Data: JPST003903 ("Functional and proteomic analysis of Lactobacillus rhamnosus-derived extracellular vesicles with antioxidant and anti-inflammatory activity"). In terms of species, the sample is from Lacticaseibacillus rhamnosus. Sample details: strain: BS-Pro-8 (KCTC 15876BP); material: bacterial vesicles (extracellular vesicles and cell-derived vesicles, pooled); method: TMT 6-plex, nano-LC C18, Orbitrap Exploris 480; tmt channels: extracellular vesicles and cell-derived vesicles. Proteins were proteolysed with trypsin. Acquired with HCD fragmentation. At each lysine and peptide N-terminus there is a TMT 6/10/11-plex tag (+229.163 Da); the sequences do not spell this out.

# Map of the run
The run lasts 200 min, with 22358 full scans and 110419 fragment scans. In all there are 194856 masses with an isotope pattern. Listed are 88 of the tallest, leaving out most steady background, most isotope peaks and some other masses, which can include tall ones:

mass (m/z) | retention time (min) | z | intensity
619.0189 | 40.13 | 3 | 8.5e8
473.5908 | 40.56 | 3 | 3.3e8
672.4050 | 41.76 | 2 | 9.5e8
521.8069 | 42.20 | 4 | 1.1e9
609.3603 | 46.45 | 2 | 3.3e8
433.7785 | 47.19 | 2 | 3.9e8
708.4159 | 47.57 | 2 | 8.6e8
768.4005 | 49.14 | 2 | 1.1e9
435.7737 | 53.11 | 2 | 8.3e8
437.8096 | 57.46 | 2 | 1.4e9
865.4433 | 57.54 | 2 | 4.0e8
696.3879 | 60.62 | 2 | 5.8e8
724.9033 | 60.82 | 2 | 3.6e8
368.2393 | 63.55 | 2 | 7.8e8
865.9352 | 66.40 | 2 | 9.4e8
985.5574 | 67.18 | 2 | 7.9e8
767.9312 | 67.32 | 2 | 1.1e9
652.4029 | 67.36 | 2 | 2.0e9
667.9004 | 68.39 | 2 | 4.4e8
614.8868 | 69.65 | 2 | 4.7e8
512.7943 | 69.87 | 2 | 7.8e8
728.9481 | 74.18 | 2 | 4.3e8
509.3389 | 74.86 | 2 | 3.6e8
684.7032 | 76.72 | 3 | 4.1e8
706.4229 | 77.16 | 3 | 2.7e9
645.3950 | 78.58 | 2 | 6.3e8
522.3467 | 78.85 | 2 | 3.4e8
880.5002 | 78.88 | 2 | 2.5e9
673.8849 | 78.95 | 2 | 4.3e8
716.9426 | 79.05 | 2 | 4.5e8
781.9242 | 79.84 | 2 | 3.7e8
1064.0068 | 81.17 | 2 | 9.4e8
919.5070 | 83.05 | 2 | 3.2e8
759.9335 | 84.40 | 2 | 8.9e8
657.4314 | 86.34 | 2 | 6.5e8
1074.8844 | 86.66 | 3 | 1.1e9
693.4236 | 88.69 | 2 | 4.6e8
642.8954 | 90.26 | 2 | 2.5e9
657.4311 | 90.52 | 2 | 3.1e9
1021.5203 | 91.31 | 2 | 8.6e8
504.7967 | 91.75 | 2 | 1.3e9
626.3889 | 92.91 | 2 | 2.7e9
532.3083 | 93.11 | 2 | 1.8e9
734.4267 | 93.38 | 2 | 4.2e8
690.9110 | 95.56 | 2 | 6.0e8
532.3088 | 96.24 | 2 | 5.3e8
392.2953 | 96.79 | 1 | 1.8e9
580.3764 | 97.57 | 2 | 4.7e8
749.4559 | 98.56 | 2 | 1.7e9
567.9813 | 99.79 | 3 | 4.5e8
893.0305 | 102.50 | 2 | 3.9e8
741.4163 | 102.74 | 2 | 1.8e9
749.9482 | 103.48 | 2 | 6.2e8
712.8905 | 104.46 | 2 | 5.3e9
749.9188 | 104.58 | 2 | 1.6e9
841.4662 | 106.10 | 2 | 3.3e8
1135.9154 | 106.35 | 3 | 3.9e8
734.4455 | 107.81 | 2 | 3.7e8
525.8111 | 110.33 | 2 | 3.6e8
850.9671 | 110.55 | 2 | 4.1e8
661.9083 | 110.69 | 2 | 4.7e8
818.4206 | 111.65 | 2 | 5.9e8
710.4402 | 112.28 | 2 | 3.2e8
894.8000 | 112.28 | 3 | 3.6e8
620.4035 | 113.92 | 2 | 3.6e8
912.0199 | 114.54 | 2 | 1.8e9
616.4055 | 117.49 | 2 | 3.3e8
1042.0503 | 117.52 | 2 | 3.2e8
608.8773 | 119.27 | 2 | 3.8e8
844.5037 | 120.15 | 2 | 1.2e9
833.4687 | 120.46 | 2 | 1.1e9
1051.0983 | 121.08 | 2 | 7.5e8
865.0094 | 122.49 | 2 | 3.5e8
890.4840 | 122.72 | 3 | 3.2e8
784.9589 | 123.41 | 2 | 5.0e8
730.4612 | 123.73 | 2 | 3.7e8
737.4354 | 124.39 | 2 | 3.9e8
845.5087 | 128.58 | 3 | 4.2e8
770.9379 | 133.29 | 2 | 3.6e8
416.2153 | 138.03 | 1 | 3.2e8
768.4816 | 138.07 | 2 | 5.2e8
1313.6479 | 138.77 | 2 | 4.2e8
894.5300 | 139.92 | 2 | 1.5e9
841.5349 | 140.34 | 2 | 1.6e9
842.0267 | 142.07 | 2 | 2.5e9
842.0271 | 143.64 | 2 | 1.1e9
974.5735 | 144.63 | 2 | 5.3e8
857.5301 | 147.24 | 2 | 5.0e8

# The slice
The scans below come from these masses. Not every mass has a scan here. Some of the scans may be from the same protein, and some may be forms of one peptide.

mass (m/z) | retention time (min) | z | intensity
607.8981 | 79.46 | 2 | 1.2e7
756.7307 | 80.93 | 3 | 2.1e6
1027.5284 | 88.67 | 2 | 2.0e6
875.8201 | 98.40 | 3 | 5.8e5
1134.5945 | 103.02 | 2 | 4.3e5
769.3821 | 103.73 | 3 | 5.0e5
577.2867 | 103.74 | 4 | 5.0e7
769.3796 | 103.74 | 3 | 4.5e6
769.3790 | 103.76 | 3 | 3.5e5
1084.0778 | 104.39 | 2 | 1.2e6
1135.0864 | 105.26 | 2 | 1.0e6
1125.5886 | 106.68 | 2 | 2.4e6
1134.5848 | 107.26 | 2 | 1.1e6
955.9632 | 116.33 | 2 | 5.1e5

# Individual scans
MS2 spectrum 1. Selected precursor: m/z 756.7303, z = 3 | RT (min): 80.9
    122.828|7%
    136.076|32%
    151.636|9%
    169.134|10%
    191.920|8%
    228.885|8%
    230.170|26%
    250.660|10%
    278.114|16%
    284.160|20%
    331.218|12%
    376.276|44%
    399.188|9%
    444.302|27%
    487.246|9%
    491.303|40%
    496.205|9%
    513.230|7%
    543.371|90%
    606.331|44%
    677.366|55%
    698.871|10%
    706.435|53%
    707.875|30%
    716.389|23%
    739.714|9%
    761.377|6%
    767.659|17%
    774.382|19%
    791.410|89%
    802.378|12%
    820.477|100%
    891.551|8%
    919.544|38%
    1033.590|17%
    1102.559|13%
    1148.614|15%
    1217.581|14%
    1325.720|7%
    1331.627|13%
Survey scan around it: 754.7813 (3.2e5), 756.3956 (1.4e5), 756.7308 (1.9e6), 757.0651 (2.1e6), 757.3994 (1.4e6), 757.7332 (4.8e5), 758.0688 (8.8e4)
Top hit: TIVYNVNDDTLNADDK (confidence 99%)
Source protein: Glyceraldehyde-3-phosphate dehydrogenase (gap, A0A0E3CRJ7)
Assigned peaks:
- imm(Y), 136.076
- cleaved tag, 230.170
- internal-YN, 278.114
- b1, 331.218
- y1, 376.276
- b2, 444.302
- y2, 491.303
- b3, 543.371
- y3, 606.331
- y4, 677.366
- b4, 706.435
- y5-NH3, 774.382
- y5, 791.410
- b5, 820.477
- a6, 891.551
- b6, 919.544
- b7, 1033.590
- y8-H2O, 1102.559
- b8, 1148.614
- y9-H2O, 1217.581
- y10-H2O, 1331.627

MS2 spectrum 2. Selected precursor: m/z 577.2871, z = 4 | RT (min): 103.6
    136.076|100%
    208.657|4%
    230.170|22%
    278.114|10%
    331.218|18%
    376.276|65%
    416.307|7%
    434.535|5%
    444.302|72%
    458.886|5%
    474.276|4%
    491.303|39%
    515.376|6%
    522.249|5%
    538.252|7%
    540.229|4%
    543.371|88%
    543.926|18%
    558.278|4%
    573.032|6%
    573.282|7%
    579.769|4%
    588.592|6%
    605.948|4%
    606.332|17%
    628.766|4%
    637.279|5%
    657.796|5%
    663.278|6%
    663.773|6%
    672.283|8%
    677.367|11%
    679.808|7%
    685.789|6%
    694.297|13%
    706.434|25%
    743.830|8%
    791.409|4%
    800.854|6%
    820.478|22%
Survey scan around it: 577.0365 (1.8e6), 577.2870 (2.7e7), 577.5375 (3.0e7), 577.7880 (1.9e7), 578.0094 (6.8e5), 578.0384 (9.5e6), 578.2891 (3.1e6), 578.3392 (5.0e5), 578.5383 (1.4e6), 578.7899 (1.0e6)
Compared with scan 1, this peptide measures about 37.95 Da heavier. Shared peaks include scan 1's b3, b4, b5, y1, y2, y3, y4 and y5.
Top hit: TIVYNVNDDTLNADDK with a calcium ion in place of two protons (+37.947 Da) (unlocalised) (confidence 90%)
Source protein: Glyceraldehyde-3-phosphate dehydrogenase (gap, A0A0E3CRJ7)
Assigned peaks:
- imm(Y), 136.076
- cleaved tag, 230.170
- internal-YN, 278.114
- b1, 331.218
- y1, 376.276
- a2, 416.307
- b2, 444.302
- y2-NH3, 474.276
- y2, 491.303
- a3, 515.376
- b3, 543.371
- p-NH3^4, 573.032
- p-NH3^4 iso1, 573.282
- y3, 606.332
- y9-NH3^2, 628.766
- y9^2, 637.279
- y4, 677.367
- y10-NH3^2, 685.789
- y10^2, 694.297
- b4, 706.434
- y11^2, 743.830
- y5, 791.409
- y12^2, 800.854
- b5, 820.478

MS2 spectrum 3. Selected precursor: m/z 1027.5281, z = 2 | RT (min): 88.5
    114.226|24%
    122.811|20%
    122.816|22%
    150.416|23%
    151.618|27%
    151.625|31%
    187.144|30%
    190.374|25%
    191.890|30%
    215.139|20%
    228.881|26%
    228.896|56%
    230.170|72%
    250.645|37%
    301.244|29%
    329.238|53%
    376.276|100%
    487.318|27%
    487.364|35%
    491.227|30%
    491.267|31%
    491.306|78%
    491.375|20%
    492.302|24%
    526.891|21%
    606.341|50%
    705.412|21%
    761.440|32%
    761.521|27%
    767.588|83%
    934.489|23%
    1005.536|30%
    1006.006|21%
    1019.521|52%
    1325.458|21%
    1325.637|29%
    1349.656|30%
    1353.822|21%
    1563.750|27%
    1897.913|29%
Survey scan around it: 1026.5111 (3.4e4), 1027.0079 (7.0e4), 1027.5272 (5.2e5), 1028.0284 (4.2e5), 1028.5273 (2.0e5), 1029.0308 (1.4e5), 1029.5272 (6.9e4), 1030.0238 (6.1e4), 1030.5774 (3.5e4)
Compared with scan 1, this peptide measures about 214.13 Da lighter. The peaks in common include scan 1's y1 and y2. Moved by the same mass: that scan's b3 to 329.238 (b1 here), b4 to 492.302 (b2 here), b5 to 606.341 (b3 here), b6 to 705.412 (b4 here), b8 to 934.489 (b6 here).
Top hit: VYNVNDDTLNADDK (confidence 99%)
Source protein: Glyceraldehyde-3-phosphate dehydrogenase (gap, A0A0E3CRJ7)
Assigned peaks:
- cleaved tag, 230.170
- a1, 301.244
- b1, 329.238
- y1, 376.276
- internal-YNVN, 491.227
- y2, 491.306
- b2, 492.302
- b3, 606.341
- b4, 705.412
- b6, 934.489
- y7, 1005.536
- y10, 1349.656
- b12, 1563.750

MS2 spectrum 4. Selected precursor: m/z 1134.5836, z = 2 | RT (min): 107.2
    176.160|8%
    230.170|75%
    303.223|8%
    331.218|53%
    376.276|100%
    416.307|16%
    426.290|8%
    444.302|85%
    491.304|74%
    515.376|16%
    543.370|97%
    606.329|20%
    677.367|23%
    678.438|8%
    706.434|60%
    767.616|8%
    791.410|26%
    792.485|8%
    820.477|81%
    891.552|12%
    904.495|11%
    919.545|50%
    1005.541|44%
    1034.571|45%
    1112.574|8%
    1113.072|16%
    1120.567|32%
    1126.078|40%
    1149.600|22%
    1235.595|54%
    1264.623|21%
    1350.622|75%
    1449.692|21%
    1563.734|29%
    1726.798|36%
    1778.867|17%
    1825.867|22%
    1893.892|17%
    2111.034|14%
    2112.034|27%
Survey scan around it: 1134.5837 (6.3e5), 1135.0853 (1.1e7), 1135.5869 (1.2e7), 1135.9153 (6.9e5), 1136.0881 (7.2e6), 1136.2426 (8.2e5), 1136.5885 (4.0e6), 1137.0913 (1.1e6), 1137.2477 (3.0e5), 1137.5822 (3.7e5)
Same neutral mass as scan 1, at another charge, but 26 min later. The peaks in common include that scan's b4, b5, b6, y1, y2, y3, y4 and y5.
Top hit: TIVYNVNDDTLNADDK (confidence 90%)
Source protein: Glyceraldehyde-3-phosphate dehydrogenase (gap, A0A0E3CRJ7)
Assigned peaks:
- cleaved tag, 230.170
- a1, 303.223
- b1, 331.218
- y1, 376.276
- a2, 416.307
- b2-H2O, 426.290
- b2, 444.302
- y2, 491.304
- a3, 515.376
- b3, 543.370
- y3, 606.329
- y4, 677.367
- a4, 678.438
- b4, 706.434
- y5, 791.410
- a5, 792.485
- b5, 820.477
- a6, 891.552
- y6, 904.495
- b6, 919.545
- y7, 1005.541
- y8, 1120.567
- p-NH3^2, 1126.078
- y9, 1235.595

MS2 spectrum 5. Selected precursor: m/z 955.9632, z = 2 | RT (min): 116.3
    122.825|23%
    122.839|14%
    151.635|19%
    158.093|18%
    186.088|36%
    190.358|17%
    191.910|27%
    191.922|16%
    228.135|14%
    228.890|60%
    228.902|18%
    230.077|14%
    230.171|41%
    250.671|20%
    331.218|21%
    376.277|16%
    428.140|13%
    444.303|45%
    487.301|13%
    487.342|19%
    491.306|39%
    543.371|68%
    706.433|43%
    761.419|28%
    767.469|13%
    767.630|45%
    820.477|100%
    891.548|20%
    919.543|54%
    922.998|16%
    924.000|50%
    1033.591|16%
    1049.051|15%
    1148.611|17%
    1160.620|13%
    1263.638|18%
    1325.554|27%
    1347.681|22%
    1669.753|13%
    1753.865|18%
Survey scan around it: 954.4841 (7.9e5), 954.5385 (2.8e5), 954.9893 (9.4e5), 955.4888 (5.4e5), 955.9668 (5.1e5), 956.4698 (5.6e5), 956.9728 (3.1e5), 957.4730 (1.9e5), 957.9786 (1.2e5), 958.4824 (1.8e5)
Compared with scan 4, this peptide measures about 357.24 Da lighter. Recurring here: that scan's b1, b2, b3, b4, b5 and b6.
Top hit: TIVYNVNDDTLNADD (confidence 99%)
Source protein: Glyceraldehyde-3-phosphate dehydrogenase (gap, A0A0E3CRJ7)
Assigned peaks:
- cleaved tag, 230.171
- b1, 331.218
- b2, 444.303
- b3, 543.371
- b4, 706.433
- b5, 820.477
- a6, 891.548
- b6, 919.543
- b7, 1033.591
- b8, 1148.611
- b9, 1263.638

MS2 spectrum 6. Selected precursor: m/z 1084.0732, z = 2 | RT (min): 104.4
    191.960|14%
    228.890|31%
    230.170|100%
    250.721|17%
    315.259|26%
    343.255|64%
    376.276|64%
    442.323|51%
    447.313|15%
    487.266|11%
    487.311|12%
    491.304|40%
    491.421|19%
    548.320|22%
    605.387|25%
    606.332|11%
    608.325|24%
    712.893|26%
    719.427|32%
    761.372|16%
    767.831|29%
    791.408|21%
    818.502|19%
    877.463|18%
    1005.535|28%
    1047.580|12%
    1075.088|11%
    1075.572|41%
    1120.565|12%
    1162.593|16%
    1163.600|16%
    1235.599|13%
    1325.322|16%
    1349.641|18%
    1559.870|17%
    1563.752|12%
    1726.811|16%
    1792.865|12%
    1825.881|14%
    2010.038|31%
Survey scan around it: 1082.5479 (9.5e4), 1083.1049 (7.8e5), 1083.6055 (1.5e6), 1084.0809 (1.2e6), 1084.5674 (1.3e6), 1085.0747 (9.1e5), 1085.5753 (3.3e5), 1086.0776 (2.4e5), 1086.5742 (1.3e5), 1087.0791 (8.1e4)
Relative to scan 4, this peptide measures about 101.02 Da lighter. Shared peaks include that scan's y1, y2, y3, y5, y7, y8 and y9.
Top hit: IVYNVNDDTLNADDK (confidence 99%)
Source protein: Glyceraldehyde-3-phosphate dehydrogenase (gap, A0A0E3CRJ7)
Assigned peaks:
- cleaved tag, 230.170
- a1, 315.259
- b1, 343.255
- y1, 376.276
- b2, 442.323
- y2, 491.304
- b3, 605.387
- y3, 606.332
- b4, 719.427
- y5, 791.408
- b5, 818.502
- y7, 1005.535
- b7, 1047.580
- p-NH3^2, 1075.572
- y8, 1120.565
- b8, 1162.593
- b8 iso1, 1163.600
- y9, 1235.599
- y10, 1349.641

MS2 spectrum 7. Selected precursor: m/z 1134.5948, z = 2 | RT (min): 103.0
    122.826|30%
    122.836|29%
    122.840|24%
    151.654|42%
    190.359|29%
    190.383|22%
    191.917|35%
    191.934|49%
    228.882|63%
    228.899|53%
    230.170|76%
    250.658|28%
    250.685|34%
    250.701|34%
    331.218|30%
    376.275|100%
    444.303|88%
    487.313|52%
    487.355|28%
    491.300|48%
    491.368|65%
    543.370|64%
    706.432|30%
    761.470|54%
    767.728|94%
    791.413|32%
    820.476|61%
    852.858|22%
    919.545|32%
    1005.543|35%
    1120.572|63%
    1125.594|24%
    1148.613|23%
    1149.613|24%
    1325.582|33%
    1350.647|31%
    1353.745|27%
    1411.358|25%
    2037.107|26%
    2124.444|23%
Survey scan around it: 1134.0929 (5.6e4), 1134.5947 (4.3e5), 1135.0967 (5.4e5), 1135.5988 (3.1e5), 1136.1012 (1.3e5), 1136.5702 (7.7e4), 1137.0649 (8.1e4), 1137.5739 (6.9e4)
The same neutral mass as scan 1, in a different charge state, but 22 min later. The peaks in common include that scan's b3, b4, b5, b6, b8, y1, y2 and y5.
Top hit: TIVYNVNDDTLNADDK (confidence 99%)
Source protein: Glyceraldehyde-3-phosphate dehydrogenase (gap, A0A0E3CRJ7)
Assigned peaks:
- cleaved tag, 230.170
- b1, 331.218
- y1, 376.275
- b2, 444.303
- y2, 491.300
- b3, 543.370
- b4, 706.432
- y5, 791.413
- b5, 820.476
- b6, 919.545
- y7, 1005.543
- y8, 1120.572
- p-H2O^2, 1125.594
- b8, 1148.613
- b8 iso1, 1149.613

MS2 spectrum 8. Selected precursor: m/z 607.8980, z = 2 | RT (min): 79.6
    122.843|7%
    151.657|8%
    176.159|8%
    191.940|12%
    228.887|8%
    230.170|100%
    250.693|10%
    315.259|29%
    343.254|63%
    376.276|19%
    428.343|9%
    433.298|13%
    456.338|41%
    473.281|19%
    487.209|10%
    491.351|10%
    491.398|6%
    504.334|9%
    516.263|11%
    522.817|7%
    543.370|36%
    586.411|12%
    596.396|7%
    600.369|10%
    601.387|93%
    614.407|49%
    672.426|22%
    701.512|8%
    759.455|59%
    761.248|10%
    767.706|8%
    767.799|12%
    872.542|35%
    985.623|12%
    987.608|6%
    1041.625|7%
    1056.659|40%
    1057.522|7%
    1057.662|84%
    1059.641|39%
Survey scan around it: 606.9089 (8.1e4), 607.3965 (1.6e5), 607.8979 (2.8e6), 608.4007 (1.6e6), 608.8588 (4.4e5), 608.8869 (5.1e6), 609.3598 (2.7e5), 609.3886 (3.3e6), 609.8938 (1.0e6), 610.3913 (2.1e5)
Top hit: LISAPAGK (confidence 99%)
Source protein: Glyceraldehyde-3-phosphate dehydrogenase (gap, A0A0E3CRJ7)
Assigned peaks:
- cleaved tag, 230.170
- a1, 315.259
- b1, 343.254
- y1, 376.276
- a2, 428.343
- y2, 433.298
- b2, 456.338
- y3, 504.334
- b3, 543.370
- a4, 586.411
- b4-H2O, 596.396
- y4, 601.387
- b4, 614.407
- y5, 672.426
- y6, 759.455
- y7, 872.542

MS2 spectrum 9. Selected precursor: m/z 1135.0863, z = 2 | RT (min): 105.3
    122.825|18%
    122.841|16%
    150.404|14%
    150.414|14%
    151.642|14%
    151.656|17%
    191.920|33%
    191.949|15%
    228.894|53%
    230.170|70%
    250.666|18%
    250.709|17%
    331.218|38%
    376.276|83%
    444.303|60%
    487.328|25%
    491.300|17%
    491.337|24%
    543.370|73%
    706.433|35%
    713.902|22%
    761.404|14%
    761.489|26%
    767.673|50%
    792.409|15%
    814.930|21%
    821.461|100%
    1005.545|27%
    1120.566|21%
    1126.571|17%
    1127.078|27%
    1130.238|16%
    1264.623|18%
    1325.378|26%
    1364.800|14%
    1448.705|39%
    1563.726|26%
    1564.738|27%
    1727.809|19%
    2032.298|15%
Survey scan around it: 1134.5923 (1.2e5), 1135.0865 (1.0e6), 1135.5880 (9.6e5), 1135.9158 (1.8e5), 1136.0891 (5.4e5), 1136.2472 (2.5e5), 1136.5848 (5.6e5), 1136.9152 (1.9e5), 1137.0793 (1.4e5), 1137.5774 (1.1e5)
Relative to scan 7, this peptide measures about 0.98 Da heavier. Shared peaks include scan 7's b1, b2, b3, b4, y1, y2, y7 and y8. Shifted by that mass: scan 7's b5 to 821.461.
Top hit: TIVYN[Deamidated]VNDDTLNADDK (confidence 99%)
Source protein: Glyceraldehyde-3-phosphate dehydrogenase (gap, A0A0E3CRJ7)
Assigned peaks:
- cleaved tag, 230.170
- b1, 331.218
- y1, 376.276
- b2, 444.303
- y2, 491.300
- b3, 543.370
- b4, 706.433
- b5, 821.461
- y7, 1005.545
- y8, 1120.566
- p-NH3^2, 1126.571
- p-NH3^2 iso1, 1127.078
- b9, 1264.623
- y11, 1448.705
- y12, 1563.726
- y12 iso1, 1564.738

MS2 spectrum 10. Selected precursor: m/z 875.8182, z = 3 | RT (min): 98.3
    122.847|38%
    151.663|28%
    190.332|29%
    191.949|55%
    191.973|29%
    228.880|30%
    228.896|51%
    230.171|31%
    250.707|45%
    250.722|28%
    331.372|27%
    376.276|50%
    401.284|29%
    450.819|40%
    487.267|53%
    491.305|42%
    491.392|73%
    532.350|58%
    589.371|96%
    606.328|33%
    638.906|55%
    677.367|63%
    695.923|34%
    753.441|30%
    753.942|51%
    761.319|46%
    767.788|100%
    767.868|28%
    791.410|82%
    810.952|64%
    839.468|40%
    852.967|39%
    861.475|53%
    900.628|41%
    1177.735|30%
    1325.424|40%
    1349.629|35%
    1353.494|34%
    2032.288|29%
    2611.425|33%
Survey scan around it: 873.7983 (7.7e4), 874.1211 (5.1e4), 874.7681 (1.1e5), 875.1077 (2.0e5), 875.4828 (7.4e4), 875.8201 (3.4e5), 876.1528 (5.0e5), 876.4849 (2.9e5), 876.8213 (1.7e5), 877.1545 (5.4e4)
Relative to scan 7, the neutral mass is about 357.26 Da heavier. Shared peaks include that scan's y1, y2 and y5. Shifted by that mass: that scan's b3 to 900.628 (b4 here), b5 to 1177.735 (b6 here).
Top hit: KTIVYNVNDDTLNADDK (confidence 99%)
Source protein: Glyceraldehyde-3-phosphate dehydrogenase (gap, A0A0E3CRJ7)
Assigned peaks:
- cleaved tag, 230.171
- y1, 376.276
- b3^2, 401.284
- b4^2, 450.819
- y2, 491.305
- b5^2, 532.350
- b6^2, 589.371
- y3, 606.328
- b7^2, 638.906
- y4, 677.367
- b8^2, 695.923
- b9^2, 753.441
- b9^2 iso1, 753.942
- y5, 791.410
- b10^2, 810.952
- b11-NH3^2, 852.967
- b11^2, 861.475
- b4, 900.628
- b6, 1177.735
- y10, 1349.629

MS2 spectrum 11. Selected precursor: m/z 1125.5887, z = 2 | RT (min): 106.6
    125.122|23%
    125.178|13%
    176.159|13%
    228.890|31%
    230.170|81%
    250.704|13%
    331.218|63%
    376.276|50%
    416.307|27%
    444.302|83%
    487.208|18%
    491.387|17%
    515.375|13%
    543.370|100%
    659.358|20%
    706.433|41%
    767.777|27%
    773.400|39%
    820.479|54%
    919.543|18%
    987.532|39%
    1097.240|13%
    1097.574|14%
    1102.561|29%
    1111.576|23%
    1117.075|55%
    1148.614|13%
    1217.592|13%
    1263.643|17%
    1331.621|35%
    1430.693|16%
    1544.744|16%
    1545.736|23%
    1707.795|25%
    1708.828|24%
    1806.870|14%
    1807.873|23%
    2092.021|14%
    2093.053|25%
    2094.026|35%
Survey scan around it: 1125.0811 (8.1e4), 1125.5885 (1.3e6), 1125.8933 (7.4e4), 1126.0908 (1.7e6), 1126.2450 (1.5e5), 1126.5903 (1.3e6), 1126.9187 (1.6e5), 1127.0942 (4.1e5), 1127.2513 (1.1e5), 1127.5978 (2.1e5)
Top hit: TIVYNVNDDTLNAD[Dehydrated]DK (confidence 45%); or TIVYNVNDDTLNADD[Dehydrated]K (confidence 45%)
Too few site-determining ions to place the modification firmly.
Source protein: Glyceraldehyde-3-phosphate dehydrogenase (gap, A0A0E3CRJ7)
Assigned peaks for the leading candidate:
- cleaved tag, 230.170
- b1, 331.218
- y1, 376.276
- a2, 416.307
- b2, 444.302
- a3, 515.375
- b3, 543.370
- y4, 659.358
- b4, 706.433
- y5, 773.400
- b5, 820.479
- b6, 919.543
- y7, 987.532
- y8, 1102.561
- p-NH3^2, 1117.075
- b8, 1148.614
- y9, 1217.592
- b9, 1263.643
- y10, 1331.621
- y11, 1430.693
- y12, 1544.744
- y12 iso1, 1545.736
- y13, 1707.795
- y14, 1806.870
- y14 iso1, 1807.873

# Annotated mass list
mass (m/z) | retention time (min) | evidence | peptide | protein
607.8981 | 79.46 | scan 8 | LISAPAGK | gap
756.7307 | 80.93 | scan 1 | TIVYNVNDDTLNADDK | gap
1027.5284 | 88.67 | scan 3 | VYNVNDDTLNADDK | gap
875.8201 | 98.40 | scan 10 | KTIVYNVNDDTLNADDK | gap
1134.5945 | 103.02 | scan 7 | TIVYNVNDDTLNADDK | gap
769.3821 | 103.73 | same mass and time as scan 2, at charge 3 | TIVYNVNDDTLNADDK, carrying a calcium ion in place of two protons (+37.947 Da) at an undetermined site | gap
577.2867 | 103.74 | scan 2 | TIVYNVNDDTLNADDK with a calcium ion in place of two protons (+37.947 Da) (unlocalised) | gap
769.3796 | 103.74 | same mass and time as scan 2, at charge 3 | TIVYNVNDDTLNADDK and a calcium ion in place of two protons (+37.947 Da), position not fixed by the fragments | gap
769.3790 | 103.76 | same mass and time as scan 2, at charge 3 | TIVYNVNDDTLNADDK + a calcium ion in place of two protons (+37.947 Da) (site open) | gap
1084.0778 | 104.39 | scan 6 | IVYNVNDDTLNADDK | gap
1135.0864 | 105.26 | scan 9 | TIVYN[Deamidated]VNDDTLNADDK | gap
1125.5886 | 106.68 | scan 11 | TIVYNVNDDTLNAD[Dehydrated]DK (site uncertain) | gap
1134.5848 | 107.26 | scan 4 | TIVYNVNDDTLNADDK | gap
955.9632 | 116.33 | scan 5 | TIVYNVNDDTLNADD | gap

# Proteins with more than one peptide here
- Scans 1, 2, 3, 4, 5, 6, 7, 8, 9, 10 and 11: 6 peptides of Glyceraldehyde-3-phosphate dehydrogenase (gap, A0A0E3CRJ7). These scans cover residues 123-130 and 132-148 of its 340 residues.